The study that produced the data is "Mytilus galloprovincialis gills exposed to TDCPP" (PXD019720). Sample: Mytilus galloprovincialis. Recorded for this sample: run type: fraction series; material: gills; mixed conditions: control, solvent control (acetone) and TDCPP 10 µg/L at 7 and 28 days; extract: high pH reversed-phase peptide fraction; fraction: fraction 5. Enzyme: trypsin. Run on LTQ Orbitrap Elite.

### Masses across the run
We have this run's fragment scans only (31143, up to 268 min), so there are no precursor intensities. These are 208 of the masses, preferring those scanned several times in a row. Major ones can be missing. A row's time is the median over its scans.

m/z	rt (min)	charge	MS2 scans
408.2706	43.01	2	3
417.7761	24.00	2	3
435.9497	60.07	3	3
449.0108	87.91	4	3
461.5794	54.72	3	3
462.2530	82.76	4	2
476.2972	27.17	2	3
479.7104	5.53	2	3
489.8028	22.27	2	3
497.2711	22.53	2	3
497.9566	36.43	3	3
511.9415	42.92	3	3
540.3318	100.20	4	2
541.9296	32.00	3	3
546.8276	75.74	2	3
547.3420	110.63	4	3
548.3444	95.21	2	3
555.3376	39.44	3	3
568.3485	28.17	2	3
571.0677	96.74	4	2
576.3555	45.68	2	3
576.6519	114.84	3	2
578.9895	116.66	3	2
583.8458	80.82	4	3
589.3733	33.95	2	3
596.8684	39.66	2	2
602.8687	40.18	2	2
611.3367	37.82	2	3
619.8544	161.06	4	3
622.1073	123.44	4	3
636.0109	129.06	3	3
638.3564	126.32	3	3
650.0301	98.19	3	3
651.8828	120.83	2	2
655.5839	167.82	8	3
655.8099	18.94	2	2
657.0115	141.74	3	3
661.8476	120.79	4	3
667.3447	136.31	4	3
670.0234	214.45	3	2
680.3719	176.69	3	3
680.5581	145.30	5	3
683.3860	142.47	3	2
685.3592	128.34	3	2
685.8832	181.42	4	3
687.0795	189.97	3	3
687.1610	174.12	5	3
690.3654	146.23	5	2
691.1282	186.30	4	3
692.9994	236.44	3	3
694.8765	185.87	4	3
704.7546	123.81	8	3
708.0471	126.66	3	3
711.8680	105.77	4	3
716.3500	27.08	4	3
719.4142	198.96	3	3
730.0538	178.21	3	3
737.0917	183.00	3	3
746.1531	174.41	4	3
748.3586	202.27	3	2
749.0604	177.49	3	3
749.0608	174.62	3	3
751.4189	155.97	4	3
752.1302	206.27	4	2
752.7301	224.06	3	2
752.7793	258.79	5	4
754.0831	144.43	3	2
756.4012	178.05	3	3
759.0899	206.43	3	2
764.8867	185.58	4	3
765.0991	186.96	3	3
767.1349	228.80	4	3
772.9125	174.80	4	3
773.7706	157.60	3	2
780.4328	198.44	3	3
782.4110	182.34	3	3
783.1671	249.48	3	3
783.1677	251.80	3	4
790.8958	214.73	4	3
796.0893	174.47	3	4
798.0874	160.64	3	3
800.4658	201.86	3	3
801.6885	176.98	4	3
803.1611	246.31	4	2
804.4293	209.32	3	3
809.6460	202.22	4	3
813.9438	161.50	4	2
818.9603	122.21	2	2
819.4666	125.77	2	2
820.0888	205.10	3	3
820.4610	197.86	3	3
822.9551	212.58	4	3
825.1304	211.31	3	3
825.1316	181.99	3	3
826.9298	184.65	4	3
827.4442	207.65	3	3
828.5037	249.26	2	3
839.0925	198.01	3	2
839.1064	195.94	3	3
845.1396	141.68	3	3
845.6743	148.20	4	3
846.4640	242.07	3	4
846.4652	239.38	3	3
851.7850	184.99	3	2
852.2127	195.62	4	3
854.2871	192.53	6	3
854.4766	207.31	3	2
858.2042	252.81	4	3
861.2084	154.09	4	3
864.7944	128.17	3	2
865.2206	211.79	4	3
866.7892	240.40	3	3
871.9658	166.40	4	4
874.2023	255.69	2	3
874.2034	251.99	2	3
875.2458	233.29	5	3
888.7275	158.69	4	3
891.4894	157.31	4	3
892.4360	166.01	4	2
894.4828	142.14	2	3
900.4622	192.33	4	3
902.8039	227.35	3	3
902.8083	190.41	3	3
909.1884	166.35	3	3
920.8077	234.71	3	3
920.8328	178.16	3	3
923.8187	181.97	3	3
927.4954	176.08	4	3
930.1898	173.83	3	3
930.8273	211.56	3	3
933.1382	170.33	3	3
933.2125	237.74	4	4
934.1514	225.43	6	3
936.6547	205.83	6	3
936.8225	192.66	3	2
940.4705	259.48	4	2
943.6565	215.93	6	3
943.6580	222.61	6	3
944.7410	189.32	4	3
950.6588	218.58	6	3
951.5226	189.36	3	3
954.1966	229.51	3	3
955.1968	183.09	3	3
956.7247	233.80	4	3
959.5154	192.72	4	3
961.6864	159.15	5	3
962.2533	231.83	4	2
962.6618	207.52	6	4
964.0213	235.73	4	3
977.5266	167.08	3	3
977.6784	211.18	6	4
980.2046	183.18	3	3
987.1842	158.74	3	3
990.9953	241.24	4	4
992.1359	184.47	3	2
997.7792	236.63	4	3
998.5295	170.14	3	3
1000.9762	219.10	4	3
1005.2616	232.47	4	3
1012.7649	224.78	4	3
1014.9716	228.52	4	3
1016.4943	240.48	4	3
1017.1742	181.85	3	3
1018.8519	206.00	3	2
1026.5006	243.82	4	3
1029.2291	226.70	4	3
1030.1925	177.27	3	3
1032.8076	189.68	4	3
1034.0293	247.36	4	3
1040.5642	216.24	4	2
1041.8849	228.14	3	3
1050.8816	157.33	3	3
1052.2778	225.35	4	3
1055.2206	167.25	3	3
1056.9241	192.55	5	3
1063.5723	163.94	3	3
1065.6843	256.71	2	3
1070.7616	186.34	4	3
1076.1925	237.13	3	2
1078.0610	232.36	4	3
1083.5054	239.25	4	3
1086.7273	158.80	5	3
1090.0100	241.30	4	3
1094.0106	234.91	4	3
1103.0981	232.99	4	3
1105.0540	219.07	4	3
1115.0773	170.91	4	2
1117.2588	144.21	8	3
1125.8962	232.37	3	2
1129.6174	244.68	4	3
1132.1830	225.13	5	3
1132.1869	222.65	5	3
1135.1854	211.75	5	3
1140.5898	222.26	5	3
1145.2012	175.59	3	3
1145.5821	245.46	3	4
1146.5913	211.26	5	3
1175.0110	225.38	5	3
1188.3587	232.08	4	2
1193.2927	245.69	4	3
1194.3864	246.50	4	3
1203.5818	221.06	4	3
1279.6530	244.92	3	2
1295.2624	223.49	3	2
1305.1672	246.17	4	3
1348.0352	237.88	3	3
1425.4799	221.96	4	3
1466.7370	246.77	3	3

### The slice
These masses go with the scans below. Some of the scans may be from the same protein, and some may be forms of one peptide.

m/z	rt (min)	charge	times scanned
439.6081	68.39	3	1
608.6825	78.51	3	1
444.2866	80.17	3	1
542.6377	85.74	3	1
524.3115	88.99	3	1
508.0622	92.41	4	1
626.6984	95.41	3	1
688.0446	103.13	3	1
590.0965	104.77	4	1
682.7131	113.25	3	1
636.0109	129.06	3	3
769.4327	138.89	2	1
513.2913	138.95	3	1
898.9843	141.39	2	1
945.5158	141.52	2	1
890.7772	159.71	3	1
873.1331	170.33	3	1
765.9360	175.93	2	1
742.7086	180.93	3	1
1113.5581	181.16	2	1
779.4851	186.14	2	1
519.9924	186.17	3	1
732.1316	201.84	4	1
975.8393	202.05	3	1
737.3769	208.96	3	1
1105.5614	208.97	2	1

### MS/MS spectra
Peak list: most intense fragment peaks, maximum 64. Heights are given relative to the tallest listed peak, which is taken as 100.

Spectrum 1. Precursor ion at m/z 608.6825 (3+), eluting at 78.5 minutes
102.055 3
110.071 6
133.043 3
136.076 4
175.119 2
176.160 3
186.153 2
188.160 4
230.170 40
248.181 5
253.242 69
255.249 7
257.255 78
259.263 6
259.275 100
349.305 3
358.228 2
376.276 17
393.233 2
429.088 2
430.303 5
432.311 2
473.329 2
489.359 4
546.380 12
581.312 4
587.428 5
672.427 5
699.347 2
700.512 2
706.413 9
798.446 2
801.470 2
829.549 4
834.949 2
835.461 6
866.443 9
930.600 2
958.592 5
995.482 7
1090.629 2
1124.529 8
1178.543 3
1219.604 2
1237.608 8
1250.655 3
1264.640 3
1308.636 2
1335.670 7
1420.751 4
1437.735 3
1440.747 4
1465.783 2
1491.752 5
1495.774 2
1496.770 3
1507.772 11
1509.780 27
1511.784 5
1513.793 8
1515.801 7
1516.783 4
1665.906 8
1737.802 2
Ion assignments:
  376.276 y1
  489.359 y2
  546.380 y3
  706.413 y4
  866.443 y5
  995.482 y6
  1124.529 y7
  1237.608 y8
  587.428 b1
  700.512 b2
  829.549 b3
  958.592 b4
  1335.670 b7
  1219.604 y8-H2O
  930.600 a4
  102.055 Imm-E
  133.043 Imm-C(cam)
  230.170 cleaved tag
Assignment: (tmt)-K(tmt)IEEC(cam)C(cam)GLK(tmt) (99%)

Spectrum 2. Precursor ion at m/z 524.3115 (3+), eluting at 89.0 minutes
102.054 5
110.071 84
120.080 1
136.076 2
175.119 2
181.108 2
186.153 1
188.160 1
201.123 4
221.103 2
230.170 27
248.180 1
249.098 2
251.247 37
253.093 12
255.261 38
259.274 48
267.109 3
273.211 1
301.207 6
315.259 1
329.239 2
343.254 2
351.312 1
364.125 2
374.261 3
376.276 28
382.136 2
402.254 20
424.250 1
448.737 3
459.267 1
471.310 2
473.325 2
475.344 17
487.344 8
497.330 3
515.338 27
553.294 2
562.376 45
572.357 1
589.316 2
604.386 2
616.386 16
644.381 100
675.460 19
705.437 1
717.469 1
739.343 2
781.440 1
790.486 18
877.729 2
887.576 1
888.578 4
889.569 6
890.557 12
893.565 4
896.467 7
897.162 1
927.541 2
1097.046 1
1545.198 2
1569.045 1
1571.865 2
Ion assignments:
  376.276 y1
  475.344 y2
  562.376 y3
  675.460 y4
  790.486 y5
  927.541 y6
  301.207 b1
  402.254 b2
  515.338 b3
  644.381 b4
  781.440 b5
  896.467 b6
  448.737 b6++
  497.330 b3-H2O
  273.211 a1
  374.261 a2
  487.344 a3
  616.386 a4
  201.123 int(IS)
  249.098 int(EH-H2O)
  253.093 int(HD)
  267.109 int(EH)
  364.125 int(EHD-H2O)
  382.136 int(EHD)
  102.054 Imm-E
  110.071 Imm-H
  230.170 cleaved tag
Assignment: (tmt)-ATLEHDISVK(tmt) (99%)

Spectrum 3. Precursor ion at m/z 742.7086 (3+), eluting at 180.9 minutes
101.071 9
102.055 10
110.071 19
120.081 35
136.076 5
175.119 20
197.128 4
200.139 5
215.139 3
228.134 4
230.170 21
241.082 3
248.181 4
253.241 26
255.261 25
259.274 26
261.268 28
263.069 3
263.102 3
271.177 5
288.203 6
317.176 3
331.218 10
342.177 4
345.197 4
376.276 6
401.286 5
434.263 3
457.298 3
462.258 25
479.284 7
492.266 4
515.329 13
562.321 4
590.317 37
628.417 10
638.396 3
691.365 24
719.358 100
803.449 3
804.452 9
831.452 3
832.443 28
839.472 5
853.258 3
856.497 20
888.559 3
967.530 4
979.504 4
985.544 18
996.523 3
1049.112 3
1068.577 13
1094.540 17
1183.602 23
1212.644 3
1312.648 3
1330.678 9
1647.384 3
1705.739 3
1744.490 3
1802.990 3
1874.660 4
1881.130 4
Ion assignments:
  175.119 y1
  288.203 y2
  401.286 y3
  515.329 y4
  628.417 y5
  856.497 y7
  985.544 y8
  331.218 b1
  462.258 b2
  590.317 b3
  719.358 b4
  832.443 b5
  979.504 b6
  1094.540 b7
  271.177 y2-NH3
  839.472 y7-NH3
  967.530 y8-H2O
  1068.577 y9-CH4SO
  1183.602 y10-CH4SO
  1330.678 y11-CH4SO
  434.263 a2
  562.321 a3
  691.365 a4
  804.452 a5
  200.139 int(NI-CO)
  228.134 int(NI)
  263.069 int(DM(ox))
  263.102 int(FD)
  342.177 int(NNI)
  101.071 Imm-Q
  102.055 Imm-E
  120.081 Imm-F
  230.170 cleaved tag
Assignment: (tmt)-TMQEIFDM(ox)ENNINLLR (99%)

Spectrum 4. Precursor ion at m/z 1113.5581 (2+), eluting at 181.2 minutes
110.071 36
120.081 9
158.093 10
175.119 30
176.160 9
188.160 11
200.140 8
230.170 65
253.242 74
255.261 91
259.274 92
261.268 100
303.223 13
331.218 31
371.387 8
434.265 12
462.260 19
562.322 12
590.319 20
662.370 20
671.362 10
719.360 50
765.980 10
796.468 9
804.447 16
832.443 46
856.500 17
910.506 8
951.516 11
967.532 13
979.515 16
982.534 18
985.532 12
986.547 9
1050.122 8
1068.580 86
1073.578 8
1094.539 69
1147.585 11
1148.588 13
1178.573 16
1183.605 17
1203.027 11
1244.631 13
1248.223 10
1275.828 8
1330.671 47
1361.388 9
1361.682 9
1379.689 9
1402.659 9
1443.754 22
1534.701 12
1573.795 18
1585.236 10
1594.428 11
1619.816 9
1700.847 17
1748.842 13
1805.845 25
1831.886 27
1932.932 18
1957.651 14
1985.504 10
Same neutral mass as scan 3, at another charge and at about the same time. Recurring here: scan 3's b3, b4, b5, b6, b7, y1, y7 and y8.
Ion assignments:
  175.119 y1
  856.500 y7
  985.532 y8
  331.218 b1
  462.260 b2
  590.319 b3
  719.360 b4
  832.443 b5
  979.515 b6
  1094.539 b7
  158.093 y1-NH3
  967.532 y8-H2O
  1068.580 y9-CH4SO
  1183.605 y10-CH4SO
  1330.671 y11-CH4SO
  1443.754 y12-CH4SO
  1534.701 b11-CH4SO
  303.223 a1
  434.265 a2
  562.322 a3
  804.447 a5
  951.516 a6
  120.081 Imm-F
  230.170 cleaved tag
Assignment: (tmt)-TMQEIFDM(ox)ENNINLLR (99%)

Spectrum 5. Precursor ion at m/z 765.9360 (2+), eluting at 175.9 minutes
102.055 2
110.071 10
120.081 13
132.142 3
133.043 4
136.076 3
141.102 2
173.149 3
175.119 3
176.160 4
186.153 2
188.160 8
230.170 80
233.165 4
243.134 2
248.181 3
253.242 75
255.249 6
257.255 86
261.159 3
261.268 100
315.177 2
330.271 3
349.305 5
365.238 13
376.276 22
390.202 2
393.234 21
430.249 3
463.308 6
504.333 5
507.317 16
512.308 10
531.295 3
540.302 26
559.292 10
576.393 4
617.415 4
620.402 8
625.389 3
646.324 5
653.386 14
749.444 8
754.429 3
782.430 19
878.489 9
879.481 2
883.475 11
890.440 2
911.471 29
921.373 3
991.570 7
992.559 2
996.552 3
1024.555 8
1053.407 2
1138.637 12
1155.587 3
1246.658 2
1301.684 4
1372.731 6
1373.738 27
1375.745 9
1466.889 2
Ion assignments:
  376.276 y1
  507.317 y2
  620.402 y3
  749.444 y4
  878.489 y5
  991.570 y6
  1138.637 y7
  393.234 b1
  540.302 b2
  653.386 b3
  782.430 b4
  911.471 b5
  1024.555 b6
  1155.587 b7
  365.238 a1
  512.308 a2
  625.389 a3
  754.429 a4
  883.475 a5
  390.202 int(FIE)
  102.055 Imm-E
  120.081 Imm-F
  136.076 Imm-Y
  230.170 cleaved tag
Assignment: (tmt)-YFIEEIMK(tmt) (99%)

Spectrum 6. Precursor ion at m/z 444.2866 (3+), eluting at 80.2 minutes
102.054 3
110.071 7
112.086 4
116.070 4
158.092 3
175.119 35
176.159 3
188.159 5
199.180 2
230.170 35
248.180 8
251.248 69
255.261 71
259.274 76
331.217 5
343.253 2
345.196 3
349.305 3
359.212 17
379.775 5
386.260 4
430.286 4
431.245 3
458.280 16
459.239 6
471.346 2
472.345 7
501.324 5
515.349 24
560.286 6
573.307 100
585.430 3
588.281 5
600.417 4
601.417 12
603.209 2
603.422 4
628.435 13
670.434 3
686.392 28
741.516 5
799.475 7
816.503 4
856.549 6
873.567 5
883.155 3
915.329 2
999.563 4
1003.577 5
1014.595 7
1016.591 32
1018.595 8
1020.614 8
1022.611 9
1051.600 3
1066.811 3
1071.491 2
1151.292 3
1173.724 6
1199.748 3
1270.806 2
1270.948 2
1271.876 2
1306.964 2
Ion assignments:
  175.119 y1
  379.775 y4++
  873.567 y5
  359.212 b1
  458.280 b2
  573.307 b3
  686.392 b4
  799.475 b5
  158.092 y1-NH3
  515.349 y2-NH3
  628.435 y3-NH3
  741.516 y4-NH3
  856.549 y5-NH3
  331.217 a1
  430.286 a2
  102.054 Imm-E
  112.086 Imm-R-NH3
  230.170 cleaved tag
Assignment: (tmt)-EVDIIK(tmt)R (90%); else (tmt)-EVDILK(tmt)R (5%)

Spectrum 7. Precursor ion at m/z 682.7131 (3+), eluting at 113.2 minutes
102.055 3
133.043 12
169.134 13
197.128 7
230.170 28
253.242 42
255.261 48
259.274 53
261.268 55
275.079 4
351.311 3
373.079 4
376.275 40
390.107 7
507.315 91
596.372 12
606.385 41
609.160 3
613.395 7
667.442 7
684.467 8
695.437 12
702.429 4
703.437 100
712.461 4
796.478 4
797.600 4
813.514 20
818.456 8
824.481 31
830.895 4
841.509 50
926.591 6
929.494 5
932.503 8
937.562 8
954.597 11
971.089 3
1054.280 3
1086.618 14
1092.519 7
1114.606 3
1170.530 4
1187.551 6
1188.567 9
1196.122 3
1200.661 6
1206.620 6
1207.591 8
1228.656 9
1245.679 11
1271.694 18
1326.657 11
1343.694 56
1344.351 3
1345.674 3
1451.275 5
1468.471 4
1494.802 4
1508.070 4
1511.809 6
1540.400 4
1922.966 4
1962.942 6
Ion assignments:
  376.275 y1
  507.315 y2
  606.385 y3
  703.437 y4
  818.456 y5
  932.503 y6
  1092.519 y7
  613.395 b3
  712.461 b4
  841.509 b5
  954.597 b6
  1114.606 b7
  1228.656 b8
  1343.694 b9
  596.372 b3-NH3
  695.437 b4-NH3
  824.481 b5-NH3
  937.562 b6-NH3
  1326.657 b9-NH3
  684.467 a4
  813.514 a5
  926.591 a6
  1200.661 a8
  169.134 int(PV-CO)
  197.128 int(PV)
  275.079 int(C(cam)N)
  390.107 int(C(cam)ND)
  102.055 Imm-E
  133.043 Imm-C(cam)
  230.170 cleaved tag
Assignment: (tmt)-RINVELC(cam)NDPVMK(tmt) (99%)

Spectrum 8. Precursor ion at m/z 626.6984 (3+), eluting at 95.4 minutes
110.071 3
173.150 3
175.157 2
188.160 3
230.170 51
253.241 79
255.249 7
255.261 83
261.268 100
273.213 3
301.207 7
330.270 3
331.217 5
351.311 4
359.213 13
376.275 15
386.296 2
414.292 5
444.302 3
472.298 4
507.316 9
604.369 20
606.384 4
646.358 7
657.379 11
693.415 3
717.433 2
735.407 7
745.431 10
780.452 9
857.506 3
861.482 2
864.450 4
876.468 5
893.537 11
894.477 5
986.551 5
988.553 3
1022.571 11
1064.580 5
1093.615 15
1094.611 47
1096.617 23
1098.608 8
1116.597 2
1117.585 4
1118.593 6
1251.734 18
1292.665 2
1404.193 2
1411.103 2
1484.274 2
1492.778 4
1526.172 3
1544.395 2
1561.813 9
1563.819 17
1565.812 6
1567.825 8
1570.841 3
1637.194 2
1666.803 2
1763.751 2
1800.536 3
Ion assignments:
  376.275 y1
  507.316 y2
  604.369 y3
  735.407 y4
  864.450 y5
  301.207 b1
  414.292 b2
  657.379 b4
  273.213 a1
  386.296 a2
  230.170 cleaved tag
Assignment: (tmt)-AIQDK(tmt)EMPMK(tmt) (90%)
Probable second peptide in the scan: (tmt)-EISSVMK(tmt), 2+, precursor 626.37. Ions: b2 472.298, y3 606.384, b4 646.358, y4 693.415, b5 745.431, y5 780.452, b6 876.468, y6 893.537

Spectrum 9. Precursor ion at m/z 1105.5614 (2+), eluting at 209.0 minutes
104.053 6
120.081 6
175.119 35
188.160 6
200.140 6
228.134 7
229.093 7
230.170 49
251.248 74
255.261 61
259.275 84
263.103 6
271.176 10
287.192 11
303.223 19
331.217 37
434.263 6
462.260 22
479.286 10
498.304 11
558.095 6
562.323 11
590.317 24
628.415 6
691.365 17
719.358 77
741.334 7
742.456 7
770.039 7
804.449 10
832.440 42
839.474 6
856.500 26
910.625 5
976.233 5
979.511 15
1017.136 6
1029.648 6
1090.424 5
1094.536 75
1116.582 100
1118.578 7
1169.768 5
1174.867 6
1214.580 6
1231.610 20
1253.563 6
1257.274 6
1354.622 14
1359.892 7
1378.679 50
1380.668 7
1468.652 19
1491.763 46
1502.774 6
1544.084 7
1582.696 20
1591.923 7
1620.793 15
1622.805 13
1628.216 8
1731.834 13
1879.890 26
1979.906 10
Compared with scan 4, the neutral mass is about 15.99 Da lighter. The peaks in common include that scan's b2, b3, b4, b5, b6, b7, y1 and y7.
Ion assignments:
  175.119 y1
  628.415 y5
  742.456 y6
  856.500 y7
  1116.582 y9
  1231.610 y10
  1378.679 y11
  1491.763 y12
  1620.793 y13
  1879.890 y15
  331.217 b1
  462.260 b2
  590.317 b3
  719.358 b4
  832.440 b5
  979.511 b6
  1094.536 b7
  1354.622 b9
  1468.652 b10
  1582.696 b11
  271.176 y2-NH3
  498.304 y4-NH3
  839.474 y7-NH3
  1214.580 y10-NH3
  1731.834 y14-NH3
  303.223 a1
  434.263 a2
  562.323 a3
  691.365 a4
  804.449 a5
  200.140 int(NI-CO)
  228.134 int(NI)
  229.093 int(NN)
  263.103 int(FD)
  104.053 Imm-M
  120.081 Imm-F
  230.170 cleaved tag
Assignment: (tmt)-TMQEIFDMENNINLLR (99%)

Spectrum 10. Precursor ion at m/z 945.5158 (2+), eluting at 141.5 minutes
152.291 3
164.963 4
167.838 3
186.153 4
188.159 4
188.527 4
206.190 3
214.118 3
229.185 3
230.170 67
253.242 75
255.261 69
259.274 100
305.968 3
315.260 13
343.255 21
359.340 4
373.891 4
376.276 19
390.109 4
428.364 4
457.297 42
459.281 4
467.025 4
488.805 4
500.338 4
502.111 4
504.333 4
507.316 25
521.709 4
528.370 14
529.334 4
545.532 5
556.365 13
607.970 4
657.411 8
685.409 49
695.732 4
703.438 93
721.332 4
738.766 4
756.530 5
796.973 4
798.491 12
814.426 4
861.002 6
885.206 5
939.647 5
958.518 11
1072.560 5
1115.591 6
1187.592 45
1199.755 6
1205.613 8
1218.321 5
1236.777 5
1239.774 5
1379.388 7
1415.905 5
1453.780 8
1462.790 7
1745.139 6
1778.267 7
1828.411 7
Against scan 7, the neutral mass is about 156.10 Da lighter. The peaks in common include that scan's y1, y2 and y4. Shifted by that mass: that scan's b3 to 457.297 (b2 here), b4 to 556.365 (b3 here), b5 to 685.409 (b4 here), b6 to 798.491 (b5 here), b7 to 958.518 (b6 here).
Ion assignments:
  376.276 y1
  507.316 y2
  703.438 y4
  1205.613 y8
  343.255 b1
  457.297 b2
  556.365 b3
  685.409 b4
  798.491 b5
  958.518 b6
  1072.560 b7
  1187.592 b8
  315.260 a1
  528.370 a3
  657.411 a4
  214.118 int(NV)
  390.109 int(C(cam)ND)
  230.170 cleaved tag
Assignment: (tmt)-INVELC(cam)NDPVMK(tmt) (99%)

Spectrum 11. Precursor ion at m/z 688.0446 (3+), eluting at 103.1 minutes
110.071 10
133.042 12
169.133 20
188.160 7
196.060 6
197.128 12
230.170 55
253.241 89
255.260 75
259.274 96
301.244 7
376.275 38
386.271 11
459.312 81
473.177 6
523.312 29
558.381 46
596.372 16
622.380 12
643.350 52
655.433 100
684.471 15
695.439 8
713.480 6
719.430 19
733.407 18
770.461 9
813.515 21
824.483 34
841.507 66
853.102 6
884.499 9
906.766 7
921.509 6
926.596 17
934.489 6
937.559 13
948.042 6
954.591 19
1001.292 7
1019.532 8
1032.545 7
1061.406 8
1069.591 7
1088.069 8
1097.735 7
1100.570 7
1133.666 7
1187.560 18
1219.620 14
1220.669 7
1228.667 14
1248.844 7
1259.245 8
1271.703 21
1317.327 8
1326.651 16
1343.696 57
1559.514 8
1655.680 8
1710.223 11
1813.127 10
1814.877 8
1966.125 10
Against scan 7, this peptide measures about 15.99 Da heavier. Recurring here: scan 7's b5, b6, b8, b9 and y1. Shifted by that mass: scan 7's y2 to 523.312, y3 to 622.380, y4 to 719.430.
Ion assignments:
  376.275 y1
  523.312 y2
  622.380 y3
  719.430 y4
  386.271 b1
  841.507 b5
  954.591 b6
  1228.667 b8
  1343.696 b9
  459.312 y2-CH4SO
  558.381 y3-CH4SO
  655.433 y4-CH4SO
  770.461 y5-CH4SO
  884.499 y6-CH4SO
  596.372 b3-NH3
  695.439 b4-NH3
  824.483 b5-NH3
  937.559 b6-NH3
  813.515 a5
  926.596 a6
  133.042 Imm-C(cam)
  230.170 cleaved tag
Assignment: (tmt)-RINVELC(cam)NDPVM(ox)K(tmt) (99%)

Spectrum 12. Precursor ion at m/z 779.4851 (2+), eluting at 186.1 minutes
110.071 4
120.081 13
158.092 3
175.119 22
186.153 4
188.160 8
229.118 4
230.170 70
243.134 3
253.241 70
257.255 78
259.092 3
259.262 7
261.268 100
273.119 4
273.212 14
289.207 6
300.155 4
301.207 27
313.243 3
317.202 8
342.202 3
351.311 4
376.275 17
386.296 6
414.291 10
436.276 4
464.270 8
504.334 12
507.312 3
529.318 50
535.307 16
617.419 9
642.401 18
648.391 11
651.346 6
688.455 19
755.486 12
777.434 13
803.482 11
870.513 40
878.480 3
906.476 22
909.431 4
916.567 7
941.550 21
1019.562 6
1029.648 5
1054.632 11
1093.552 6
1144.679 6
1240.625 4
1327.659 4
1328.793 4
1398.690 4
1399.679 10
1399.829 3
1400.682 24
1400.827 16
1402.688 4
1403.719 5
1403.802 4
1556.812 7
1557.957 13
Ion assignments:
  376.275 y1
  504.334 y2
  617.419 y3
  688.455 y4
  803.482 y5
  916.567 y6
  1029.648 y7
  1144.679 y8
  301.207 b1
  414.291 b2
  529.318 b3
  642.401 b4
  755.486 b5
  870.513 b6
  941.550 b7
  1054.632 b8
  273.212 a1
  386.296 a2
  1557.957 p
  300.155 int(LDA)
  342.202 int(IDL)
  230.170 cleaved tag
Assignment: (tmt)-AIDLLDALQK(tmt) (99%)

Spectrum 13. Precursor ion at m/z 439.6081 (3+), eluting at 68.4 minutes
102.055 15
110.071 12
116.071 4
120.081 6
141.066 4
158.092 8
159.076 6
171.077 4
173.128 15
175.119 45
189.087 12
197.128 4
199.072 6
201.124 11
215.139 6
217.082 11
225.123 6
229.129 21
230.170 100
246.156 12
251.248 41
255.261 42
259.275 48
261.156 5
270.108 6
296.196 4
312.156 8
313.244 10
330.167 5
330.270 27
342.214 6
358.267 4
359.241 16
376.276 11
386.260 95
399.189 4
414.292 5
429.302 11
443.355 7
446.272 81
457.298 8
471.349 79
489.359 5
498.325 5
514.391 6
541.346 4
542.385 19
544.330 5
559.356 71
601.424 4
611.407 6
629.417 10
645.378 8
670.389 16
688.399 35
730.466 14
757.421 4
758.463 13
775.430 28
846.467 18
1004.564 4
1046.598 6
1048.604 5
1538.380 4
Ion assignments:
  175.119 y1
  246.156 y2
  359.241 y3
  446.272 y4
  559.356 y5
  688.399 y6
  775.430 y7
  846.467 y8
  471.349 b2
  542.385 b3
  629.417 b4
  758.463 b5
  158.092 y1-NH3
  229.129 y2-NH3
  342.214 y3-NH3
  541.346 y5-H2O
  670.389 y6-H2O
  757.421 y7-H2O
  611.407 b4-H2O
  443.355 a2
  514.391 a3
  601.424 a4
  730.466 a5
  141.066 int(AS-H2O)
  159.076 int(AS)
  173.128 int(LS-CO)
  189.087 int(SE-CO)
  199.072 int(SE-H2O)
  201.124 int(LS)
  217.082 int(SE)
  312.156 int(SEL-H2O)
  330.167 int(SEL)
  429.302 int(K(tmt)A)
  645.378 int(K(tmt)ASE)
  102.055 Imm-E
  230.170 cleaved tag
Assignment: LK(tmt)ASELSLAR (99%)

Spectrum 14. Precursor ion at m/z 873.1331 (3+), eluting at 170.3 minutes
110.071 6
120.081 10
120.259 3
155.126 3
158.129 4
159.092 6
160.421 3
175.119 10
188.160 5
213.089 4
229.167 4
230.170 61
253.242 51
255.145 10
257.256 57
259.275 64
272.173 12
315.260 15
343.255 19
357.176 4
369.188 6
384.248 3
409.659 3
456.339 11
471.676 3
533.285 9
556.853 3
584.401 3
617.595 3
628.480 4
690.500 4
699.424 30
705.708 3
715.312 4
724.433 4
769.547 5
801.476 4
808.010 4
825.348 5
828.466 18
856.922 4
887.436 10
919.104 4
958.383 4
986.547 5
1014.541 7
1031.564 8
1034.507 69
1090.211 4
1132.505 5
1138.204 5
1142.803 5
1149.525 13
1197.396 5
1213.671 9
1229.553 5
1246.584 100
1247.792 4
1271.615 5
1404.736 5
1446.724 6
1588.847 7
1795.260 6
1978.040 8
Ion assignments:
  175.119 y1
  272.173 y2
  533.285 y4
  887.436 y8
  1034.507 y9
  1149.525 y10
  1246.584 y11
  343.255 b1
  456.339 b2
  584.401 b3
  699.424 b4
  828.466 b5
  1014.541 b6
  255.145 y2-NH3
  369.188 y3-NH3
  1132.505 y10-NH3
  1229.553 y11-NH3
  315.260 a1
  986.547 a6
  213.089 int(PD)
  357.176 int(LQD)
  120.081 Imm-F
  159.092 Imm-W
  230.170 cleaved tag
Assignment: (tmt)-ILQDEWK(tmt)PDFGPAEFNPR (99%)

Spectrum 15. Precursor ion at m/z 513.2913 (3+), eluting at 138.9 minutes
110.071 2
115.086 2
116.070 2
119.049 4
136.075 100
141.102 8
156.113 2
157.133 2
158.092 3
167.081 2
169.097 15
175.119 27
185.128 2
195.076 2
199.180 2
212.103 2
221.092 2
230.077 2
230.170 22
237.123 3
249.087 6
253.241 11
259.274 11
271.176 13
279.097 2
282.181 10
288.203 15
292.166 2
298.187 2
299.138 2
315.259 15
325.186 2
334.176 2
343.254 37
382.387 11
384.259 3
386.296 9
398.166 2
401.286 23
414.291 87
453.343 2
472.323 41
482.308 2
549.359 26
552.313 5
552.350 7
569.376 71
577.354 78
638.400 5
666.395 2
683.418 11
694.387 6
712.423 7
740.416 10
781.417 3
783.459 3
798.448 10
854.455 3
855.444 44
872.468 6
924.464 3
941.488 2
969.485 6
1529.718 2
Ion assignments:
  175.119 y1
  288.203 y2
  401.286 y3
  472.323 y4
  569.376 y5
  683.418 y6
  798.448 y7
  343.254 b1
  414.291 b2
  577.354 b3
  740.416 b4
  855.444 b5
  969.485 b6
  158.092 y1-NH3
  271.176 y2-NH3
  384.259 y3-NH3
  552.350 y5-NH3
  666.395 y6-NH3
  781.417 y7-NH3
  315.259 a1
  386.296 a2
  549.359 a3
  712.423 a4
  941.488 a6
  141.102 int(PA-CO)
  157.133 int(AI-CO)
  169.097 int(PA)
  185.128 int(AI)
  212.103 int(NP)
  230.077 int(DN)
  279.097 int(YD)
  282.181 int(PAI)
  398.166 int(DNPA)
  136.075 Imm-Y
  230.170 cleaved tag
Assignment: (tmt)-LAYYDNPAILR (99%)

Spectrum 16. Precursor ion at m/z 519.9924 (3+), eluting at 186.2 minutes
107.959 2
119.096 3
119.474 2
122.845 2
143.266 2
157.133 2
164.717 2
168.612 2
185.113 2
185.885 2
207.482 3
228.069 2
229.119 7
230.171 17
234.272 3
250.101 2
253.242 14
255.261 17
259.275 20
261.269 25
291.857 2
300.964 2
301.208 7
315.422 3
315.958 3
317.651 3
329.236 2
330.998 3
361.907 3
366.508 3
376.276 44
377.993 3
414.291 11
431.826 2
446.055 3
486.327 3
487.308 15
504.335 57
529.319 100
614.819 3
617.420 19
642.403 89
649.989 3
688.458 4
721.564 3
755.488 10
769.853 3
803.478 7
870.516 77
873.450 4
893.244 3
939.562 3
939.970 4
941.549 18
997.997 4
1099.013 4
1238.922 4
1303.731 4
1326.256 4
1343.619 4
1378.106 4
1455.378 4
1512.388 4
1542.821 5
Same neutral mass as scan 12, at another charge and at about the same time. The peaks in common include that scan's b5, b6, b7, y1, y2, y3, y4 and y5.
Ion assignments:
  376.276 y1
  504.335 y2
  617.420 y3
  688.458 y4
  803.478 y5
  301.208 b1
  414.291 b2
  529.319 b3
  642.403 b4
  755.488 b5
  870.516 b6
  941.549 b7
  486.327 y2-H2O
  487.308 y2-NH3
  229.119 int(ID)
  230.171 cleaved tag
Assignment: (tmt)-AIDLLDALQK(tmt) (99%)

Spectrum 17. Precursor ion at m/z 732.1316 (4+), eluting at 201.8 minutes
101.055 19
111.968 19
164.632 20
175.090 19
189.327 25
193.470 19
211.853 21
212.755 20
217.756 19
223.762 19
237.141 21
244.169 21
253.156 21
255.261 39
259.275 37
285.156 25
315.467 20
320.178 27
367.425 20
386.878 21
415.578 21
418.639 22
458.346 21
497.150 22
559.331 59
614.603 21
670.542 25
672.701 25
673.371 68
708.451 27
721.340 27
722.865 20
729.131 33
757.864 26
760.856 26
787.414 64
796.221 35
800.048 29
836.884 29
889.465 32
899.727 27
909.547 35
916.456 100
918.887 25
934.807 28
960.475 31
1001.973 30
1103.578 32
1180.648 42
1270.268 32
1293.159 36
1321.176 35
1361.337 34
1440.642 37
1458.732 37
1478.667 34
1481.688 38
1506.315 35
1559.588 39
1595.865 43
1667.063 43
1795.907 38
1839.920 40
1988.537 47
Ion assignments:
  1180.648 y7
  559.331 b3
  673.371 b4
  787.414 b5
  916.456 b6
Assignment: (tmt)-SELNNEVNAMATEIENLK(tmt)EYR (90%)

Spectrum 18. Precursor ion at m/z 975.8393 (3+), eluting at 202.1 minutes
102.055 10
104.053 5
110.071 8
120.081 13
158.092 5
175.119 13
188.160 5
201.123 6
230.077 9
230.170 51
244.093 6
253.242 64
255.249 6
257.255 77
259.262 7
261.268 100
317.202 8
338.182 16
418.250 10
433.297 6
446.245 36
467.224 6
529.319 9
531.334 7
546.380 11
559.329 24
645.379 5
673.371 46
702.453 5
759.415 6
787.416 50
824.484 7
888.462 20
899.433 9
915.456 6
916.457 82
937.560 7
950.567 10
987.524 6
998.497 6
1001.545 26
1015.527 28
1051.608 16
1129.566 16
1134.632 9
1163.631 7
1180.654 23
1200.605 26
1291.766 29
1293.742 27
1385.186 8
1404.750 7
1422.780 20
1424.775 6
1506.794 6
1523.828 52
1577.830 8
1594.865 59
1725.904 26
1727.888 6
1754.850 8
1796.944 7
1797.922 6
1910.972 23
Same neutral mass as scan 17, at another charge and at about the same time. The peaks in common include scan 17's b3, b4, b5, b6 and y7.
Ion assignments:
  175.119 y1
  338.182 y2
  467.224 y3
  824.484 y4
  937.560 y5
  1051.608 y6
  1180.654 y7
  1293.742 y8
  1422.780 y9
  1523.828 y10
  1594.865 y11
  1725.904 y12
  1796.944 y13
  1910.972 y14
  317.202 b1
  446.245 b2
  559.329 b3
  673.371 b4
  787.416 b5
  916.457 b6
  1015.527 b7
  1129.566 b8
  1200.605 b9
  158.092 y1-NH3
  1163.631 y7-NH3
  1506.794 y10-NH3
  1577.830 y11-NH3
  899.433 b6-NH3
  998.497 b7-NH3
  418.250 a2
  531.334 a3
  645.379 a4
  759.415 a5
  888.462 a6
  244.093 int(NE)
  102.055 Imm-E
  104.053 Imm-M
  230.170 cleaved tag
Assignment: (tmt)-SELNNEVNAMATEIENLK(tmt)EYR (99%)

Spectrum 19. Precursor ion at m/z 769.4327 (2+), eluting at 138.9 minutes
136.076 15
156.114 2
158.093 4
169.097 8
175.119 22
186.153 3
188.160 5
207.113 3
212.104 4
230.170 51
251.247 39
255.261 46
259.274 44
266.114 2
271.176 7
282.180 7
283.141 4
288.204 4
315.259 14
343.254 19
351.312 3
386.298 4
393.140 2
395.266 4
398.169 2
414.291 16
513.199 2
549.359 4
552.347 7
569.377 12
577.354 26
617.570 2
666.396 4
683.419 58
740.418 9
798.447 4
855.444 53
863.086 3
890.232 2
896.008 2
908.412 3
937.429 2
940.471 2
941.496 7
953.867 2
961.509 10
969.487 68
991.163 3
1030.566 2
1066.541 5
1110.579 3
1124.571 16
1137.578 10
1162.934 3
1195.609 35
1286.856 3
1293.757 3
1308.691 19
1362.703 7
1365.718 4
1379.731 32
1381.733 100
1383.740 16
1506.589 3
Same neutral mass as scan 15, at another charge and at about the same time. Shared peaks include that scan's b4, b5, b6, y1, y2, y5, y6 and y7.
Ion assignments:
  175.119 y1
  288.204 y2
  569.377 y5
  683.419 y6
  798.447 y7
  961.509 y8
  1124.571 y9
  1195.609 y10
  343.254 b1
  414.291 b2
  577.354 b3
  740.418 b4
  855.444 b5
  969.487 b6
  1066.541 b7
  1137.578 b8
  158.093 y1-NH3
  271.176 y2-NH3
  552.347 y5-NH3
  666.396 y6-NH3
  315.259 a1
  386.298 a2
  549.359 a3
  941.496 a6
  169.097 int(PA)
  212.104 int(NP)
  282.180 int(PAI)
  283.141 int(NPA)
  393.140 int(YDN)
  395.266 int(PAIL)
  398.169 int(AYY)
  513.199 int(AYYD)
  136.076 Imm-Y
  230.170 cleaved tag
Assignment: (tmt)-LAYYDNPAILR (99%)

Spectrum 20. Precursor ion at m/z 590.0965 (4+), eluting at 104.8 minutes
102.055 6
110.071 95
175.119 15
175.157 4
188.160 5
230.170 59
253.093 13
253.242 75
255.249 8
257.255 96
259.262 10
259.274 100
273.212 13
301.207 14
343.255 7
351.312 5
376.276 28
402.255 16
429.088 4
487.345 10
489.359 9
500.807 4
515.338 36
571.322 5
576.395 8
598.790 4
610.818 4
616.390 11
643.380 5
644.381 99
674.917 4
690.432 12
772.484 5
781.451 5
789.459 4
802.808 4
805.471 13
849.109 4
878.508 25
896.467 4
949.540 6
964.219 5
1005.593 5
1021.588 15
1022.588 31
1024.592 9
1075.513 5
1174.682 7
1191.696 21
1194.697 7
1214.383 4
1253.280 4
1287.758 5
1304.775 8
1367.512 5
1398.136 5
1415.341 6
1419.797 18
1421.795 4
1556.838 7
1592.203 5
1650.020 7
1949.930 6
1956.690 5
Compared with scan 2, this peptide measures about 786.44 Da heavier. The peaks in common include that scan's b1, b2, b3, b4, b6 and y1.
Ion assignments:
  376.276 y1
  489.359 y2
  576.395 y3
  690.432 y4
  674.917 y8++
  301.207 b1
  402.255 b2
  515.338 b3
  644.381 b4
  896.467 b6
  273.212 a1
  487.345 a3
  616.390 a4
  102.055 Imm-E
  110.071 Imm-H
  230.170 cleaved tag
Assignment: (tmt)-ATLEHDISVK(tmt)DNSLK(tmt) (99%)

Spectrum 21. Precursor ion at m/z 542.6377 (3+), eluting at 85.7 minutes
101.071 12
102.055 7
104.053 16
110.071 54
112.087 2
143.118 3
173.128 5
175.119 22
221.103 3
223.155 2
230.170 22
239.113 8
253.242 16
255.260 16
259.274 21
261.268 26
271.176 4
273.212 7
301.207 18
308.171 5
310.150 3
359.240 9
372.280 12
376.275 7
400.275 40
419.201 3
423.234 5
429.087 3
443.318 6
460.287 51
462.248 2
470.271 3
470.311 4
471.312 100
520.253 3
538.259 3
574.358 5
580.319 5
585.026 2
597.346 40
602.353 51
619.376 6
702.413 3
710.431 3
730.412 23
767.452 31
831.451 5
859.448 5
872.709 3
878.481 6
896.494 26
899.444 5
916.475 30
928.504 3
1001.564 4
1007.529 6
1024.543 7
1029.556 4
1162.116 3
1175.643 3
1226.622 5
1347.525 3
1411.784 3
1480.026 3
Ion assignments:
  175.119 y1
  359.240 y3
  460.287 y4
  597.346 y5
  710.431 y6
  767.452 y7
  896.494 y8
  1024.543 y9
  1226.622 y11
  301.207 b1
  400.275 b2
  471.312 b3
  602.353 b4
  730.412 b5
  859.448 b6
  916.475 b7
  1029.556 b8
  271.176 y2-NH3
  580.319 y5-NH3
  878.481 y8-H2O
  1007.529 y9-NH3
  899.444 b7-NH3
  273.212 a1
  372.280 a2
  443.318 a3
  574.358 a4
  702.413 a5
  1001.564 a8
  221.103 int(HT-H2O)
  239.113 int(HT)
  308.171 int(GLH)
  310.150 int(HTA)
  423.234 int(LHTA)
  101.071 Imm-Q
  102.055 Imm-E
  104.053 Imm-M
  110.071 Imm-H
  112.087 Imm-R-NH3
  230.170 cleaved tag
Assignment: (tmt)-AVAMQEGLHTAIR (99%)

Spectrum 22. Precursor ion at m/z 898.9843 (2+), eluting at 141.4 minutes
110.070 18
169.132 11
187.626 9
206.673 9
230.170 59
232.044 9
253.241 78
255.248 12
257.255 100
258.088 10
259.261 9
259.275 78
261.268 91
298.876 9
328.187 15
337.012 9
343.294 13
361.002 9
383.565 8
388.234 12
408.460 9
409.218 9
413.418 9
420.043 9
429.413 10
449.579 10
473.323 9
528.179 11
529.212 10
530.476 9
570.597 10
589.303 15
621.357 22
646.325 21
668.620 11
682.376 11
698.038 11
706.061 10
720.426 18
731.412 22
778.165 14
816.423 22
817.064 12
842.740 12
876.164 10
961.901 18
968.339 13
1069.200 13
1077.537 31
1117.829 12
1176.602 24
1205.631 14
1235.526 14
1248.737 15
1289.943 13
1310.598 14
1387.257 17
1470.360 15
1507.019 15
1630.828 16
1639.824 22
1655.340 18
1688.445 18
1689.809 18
Ion assignments:
  621.357 y4
  720.426 y5
  589.303 b3
  646.325 b4
  816.423 b6
  1077.537 b8
  1176.602 b9
  409.218 y6-NH3++
  230.170 cleaved tag
Assignment: (tmt)-TEEGLGFNVMGGK(tmt) (90%)

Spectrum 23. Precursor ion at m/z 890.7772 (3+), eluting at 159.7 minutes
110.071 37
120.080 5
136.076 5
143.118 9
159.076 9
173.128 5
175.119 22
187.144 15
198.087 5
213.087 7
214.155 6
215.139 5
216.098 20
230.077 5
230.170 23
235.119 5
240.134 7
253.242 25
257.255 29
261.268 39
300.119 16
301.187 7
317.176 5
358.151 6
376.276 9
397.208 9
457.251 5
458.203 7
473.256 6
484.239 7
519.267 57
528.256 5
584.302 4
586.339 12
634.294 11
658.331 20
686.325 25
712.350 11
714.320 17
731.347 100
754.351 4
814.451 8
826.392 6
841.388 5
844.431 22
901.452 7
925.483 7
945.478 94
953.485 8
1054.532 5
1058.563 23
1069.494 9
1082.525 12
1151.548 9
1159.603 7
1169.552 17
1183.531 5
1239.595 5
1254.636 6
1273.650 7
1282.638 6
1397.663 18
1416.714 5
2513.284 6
Ion assignments:
  175.119 y1
  519.267 y4
  634.294 y5
  731.347 y6
  844.431 y7
  945.478 y8
  1058.563 y9
  1159.603 y10
  1273.650 y11
  159.076 b2
  216.098 b3
  686.325 b7
  953.485 b10
  1082.525 b11
  1169.552 b12
  1282.638 b13
  1397.663 b14
  714.320 y6-NH3
  198.087 b3-H2O
  1151.548 b12-H2O
  1239.595 b24-H2O++
  658.331 a7
  925.483 a10
  1054.532 a11
  187.144 int(TI-CO)
  213.087 int(PD)
  215.139 int(TI)
  230.077 int(DN)
  235.119 int(HP)
  300.119 int(PDS)
  358.151 int(GYH)
  397.208 int(PGIE)
  484.239 int(PGIES)
  110.071 Imm-H
  136.076 Imm-Y
Assignment: SAGIGYHPGIESIDNTITIPDSWAR (99%)

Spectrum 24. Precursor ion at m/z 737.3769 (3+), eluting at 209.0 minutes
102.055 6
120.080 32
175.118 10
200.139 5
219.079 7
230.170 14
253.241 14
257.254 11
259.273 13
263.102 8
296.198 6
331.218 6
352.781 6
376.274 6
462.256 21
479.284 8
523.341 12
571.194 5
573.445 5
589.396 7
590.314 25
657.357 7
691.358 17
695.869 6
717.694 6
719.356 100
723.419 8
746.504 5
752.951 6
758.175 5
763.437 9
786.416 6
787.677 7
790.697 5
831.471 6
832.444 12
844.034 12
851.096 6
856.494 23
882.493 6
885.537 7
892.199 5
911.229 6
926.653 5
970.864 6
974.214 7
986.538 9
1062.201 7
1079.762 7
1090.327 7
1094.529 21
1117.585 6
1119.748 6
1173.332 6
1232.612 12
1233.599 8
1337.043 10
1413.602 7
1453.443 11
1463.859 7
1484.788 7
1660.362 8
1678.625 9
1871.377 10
The same neutral mass as scan 9, at another charge and at about the same time. Recurring here: scan 9's b1, b2, b3, b4, b5, b7, y1 and y7.
Ion assignments:
  175.118 y1
  856.494 y7
  331.218 b1
  462.256 b2
  590.314 b3
  719.356 b4
  832.444 b5
  1094.529 b7
  691.358 a4
  102.055 Imm-E
  120.080 Imm-F
  230.170 cleaved tag
Assignment: (tmt)-TMQEIFDMENNINLLR (99%)

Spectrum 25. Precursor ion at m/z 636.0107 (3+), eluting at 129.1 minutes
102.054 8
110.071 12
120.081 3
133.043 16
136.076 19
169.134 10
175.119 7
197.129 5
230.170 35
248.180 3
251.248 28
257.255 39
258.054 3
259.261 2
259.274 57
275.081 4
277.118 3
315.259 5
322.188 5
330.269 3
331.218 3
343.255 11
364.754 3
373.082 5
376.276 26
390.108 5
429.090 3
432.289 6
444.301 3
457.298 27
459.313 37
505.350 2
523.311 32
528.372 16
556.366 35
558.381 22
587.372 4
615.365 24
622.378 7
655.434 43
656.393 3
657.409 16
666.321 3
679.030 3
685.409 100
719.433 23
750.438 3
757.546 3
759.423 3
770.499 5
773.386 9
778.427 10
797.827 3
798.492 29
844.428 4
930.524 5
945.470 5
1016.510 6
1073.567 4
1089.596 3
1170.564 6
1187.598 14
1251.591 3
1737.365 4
Relative to scan 10, this peptide measures about 15.99 Da heavier. Recurring here: that scan's b1, b2, b3, b4, b5, b8 and y1. Moved by the same mass: that scan's y2 to 523.311, y4 to 719.433.
Ion assignments:
  376.276 y1
  523.311 y2
  622.378 y3
  719.433 y4
  343.255 b1
  457.298 b2
  556.366 b3
  685.409 b4
  798.492 b5
  1187.598 b8
  459.313 y2-CH4SO
  558.381 y3-CH4SO
  655.434 y4-CH4SO
  773.386 y11-H2O++
  1170.564 b8-NH3
  315.259 a1
  528.372 a3
  770.499 a5
  169.134 int(PV-CO)
  197.129 int(PV)
  275.081 int(C(cam)N)
  390.108 int(C(cam)ND)
  102.054 Imm-E
  133.043 Imm-C(cam)
  230.170 cleaved tag
Assignment: (tmt)-INVELC(cam)NDPVM(ox)K(tmt) (99%)

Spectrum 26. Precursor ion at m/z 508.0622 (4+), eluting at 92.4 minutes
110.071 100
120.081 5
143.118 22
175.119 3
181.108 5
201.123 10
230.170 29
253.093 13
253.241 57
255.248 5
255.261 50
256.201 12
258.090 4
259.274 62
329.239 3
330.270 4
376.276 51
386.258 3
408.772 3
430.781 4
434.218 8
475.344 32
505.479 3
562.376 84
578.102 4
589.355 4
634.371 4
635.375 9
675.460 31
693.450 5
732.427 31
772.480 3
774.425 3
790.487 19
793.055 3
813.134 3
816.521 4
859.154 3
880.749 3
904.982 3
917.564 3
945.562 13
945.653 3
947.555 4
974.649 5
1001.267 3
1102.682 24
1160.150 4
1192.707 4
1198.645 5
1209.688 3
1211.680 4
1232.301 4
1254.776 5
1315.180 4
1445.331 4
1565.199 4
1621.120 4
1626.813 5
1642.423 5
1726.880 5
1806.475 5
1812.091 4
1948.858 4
Against scan 2, this peptide measures about 458.31 Da heavier. Shared peaks include that scan's y1, y2, y3, y4 and y5. Moved by the same mass: scan 2's b4 to 1102.682 (b6 here).
Ion assignments:
  376.276 y1
  475.344 y2
  562.376 y3
  675.460 y4
  790.487 y5
  430.781 b4++
  1102.682 b6
  772.480 y5-H2O
  201.123 int(IS)
  253.093 int(HD)
  110.071 Imm-H
  230.170 cleaved tag
Assignment: (tmt)-TK(tmt)ATLEHDISVK(tmt) (99%)

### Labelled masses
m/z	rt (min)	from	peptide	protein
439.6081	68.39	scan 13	LK(tmt)ASELSLAR	Tektin (A0A8B6HQ37)
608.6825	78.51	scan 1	(tmt)-K(tmt)IEEC(cam)C(cam)GLK(tmt)	UDP-glucose 4-epimerase (A0A8B6EYS4)
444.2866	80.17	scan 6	(tmt)-EVDIIK(tmt)R	Tektin (A0A8B6HQ37)
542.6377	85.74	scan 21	(tmt)-AVAMQEGLHTAIR	Formimidoyltransferase-cyclodeaminase (A0A8B6BG81)
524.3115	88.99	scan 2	(tmt)-ATLEHDISVK(tmt)	Tektin (A0A8B6HQ37)
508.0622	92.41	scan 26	(tmt)-TK(tmt)ATLEHDISVK(tmt)	Tektin (A0A8B6HQ37)
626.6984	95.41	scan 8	(tmt)-AIQDK(tmt)EMPMK(tmt)	Tektin (A0A8B6HQ37)
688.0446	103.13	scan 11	(tmt)-RINVELC(cam)NDPVM(ox)K(tmt)	Tektin (A0A8B6HQ37)
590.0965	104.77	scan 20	(tmt)-ATLEHDISVK(tmt)DNSLK(tmt)	Tektin (A0A8B6HQ37)
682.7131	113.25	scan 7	(tmt)-RINVELC(cam)NDPVMK(tmt)	Tektin (A0A8B6HQ37)
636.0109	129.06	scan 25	(tmt)-INVELC(cam)NDPVM(ox)K(tmt)	Tektin (A0A8B6HQ37)
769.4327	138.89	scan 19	(tmt)-LAYYDNPAILR	Tektin (A0A8B6HQ37)
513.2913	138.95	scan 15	(tmt)-LAYYDNPAILR	Tektin (A0A8B6HQ37)
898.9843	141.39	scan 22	(tmt)-TEEGLGFNVMGGK(tmt)	Protein lin-7 homolog (A0A8B6GKF6)
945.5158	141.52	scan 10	(tmt)-INVELC(cam)NDPVMK(tmt)	Tektin (A0A8B6HQ37)
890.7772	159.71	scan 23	SAGIGYHPGIESIDNTITIPDSWAR	Tektin (A0A8B6HQ37)
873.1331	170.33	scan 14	(tmt)-ILQDEWK(tmt)PDFGPAEFNPR	Formimidoyltransferase-cyclodeaminase (A0A8B6BG81)
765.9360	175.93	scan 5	(tmt)-YFIEEIMK(tmt)	UDP-glucose 4-epimerase (A0A8B6EYS4)
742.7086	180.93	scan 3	(tmt)-TMQEIFDM(ox)ENNINLLR	Tektin (A0A8B6HQ37)
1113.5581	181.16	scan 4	(tmt)-TMQEIFDM(ox)ENNINLLR	Tektin (A0A8B6HQ37)
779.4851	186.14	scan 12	(tmt)-AIDLLDALQK(tmt)	Protein lin-7 homolog (A0A8B6GKF6)
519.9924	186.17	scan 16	(tmt)-AIDLLDALQK(tmt)	Protein lin-7 homolog (A0A8B6GKF6)
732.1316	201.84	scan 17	(tmt)-SELNNEVNAMATEIENLK(tmt)EYR	Tektin (A0A8B6HQ37)
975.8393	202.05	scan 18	(tmt)-SELNNEVNAMATEIENLK(tmt)EYR	Tektin (A0A8B6HQ37)
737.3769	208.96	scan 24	(tmt)-TMQEIFDMENNINLLR	Tektin (A0A8B6HQ37)
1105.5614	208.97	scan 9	(tmt)-TMQEIFDMENNINLLR	Tektin (A0A8B6HQ37)

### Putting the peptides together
- Scans 1 and 5: 2 peptides of UDP-glucose 4-epimerase (MGAL_10B002216, A0A8B6EYS4). These scans cover residues 185-192 and 280-288 of its 374 residues.
- Scans 2, 3, 4, 6, 7, 8, 9, 10, 11, 13, 15, 17, 18, 19, 20, 23, 24, 25 and 26: 12 peptides of Tektin (MGAL_10B037938, A0A8B6HQ37). These scans cover residues 21-31, 152-172, 216-222, 272-296, 362-377, 379-388, 400-412, 432-441 and 445-461 of its 489 residues.
- Scans 12, 16 and 22: 2 peptides of Protein lin-7 homolog (MGAL_10B090733, A0A8B6GKF6). These scans cover residues 18-27 and 100-112 of its 198 residues.
- Scans 14 and 21: 2 peptides of Formimidoyltransferase-cyclodeaminase (MGAL_10B006279, A0A8B6BG81). These scans cover residues 153-170 and 476-488 of its 580 residues.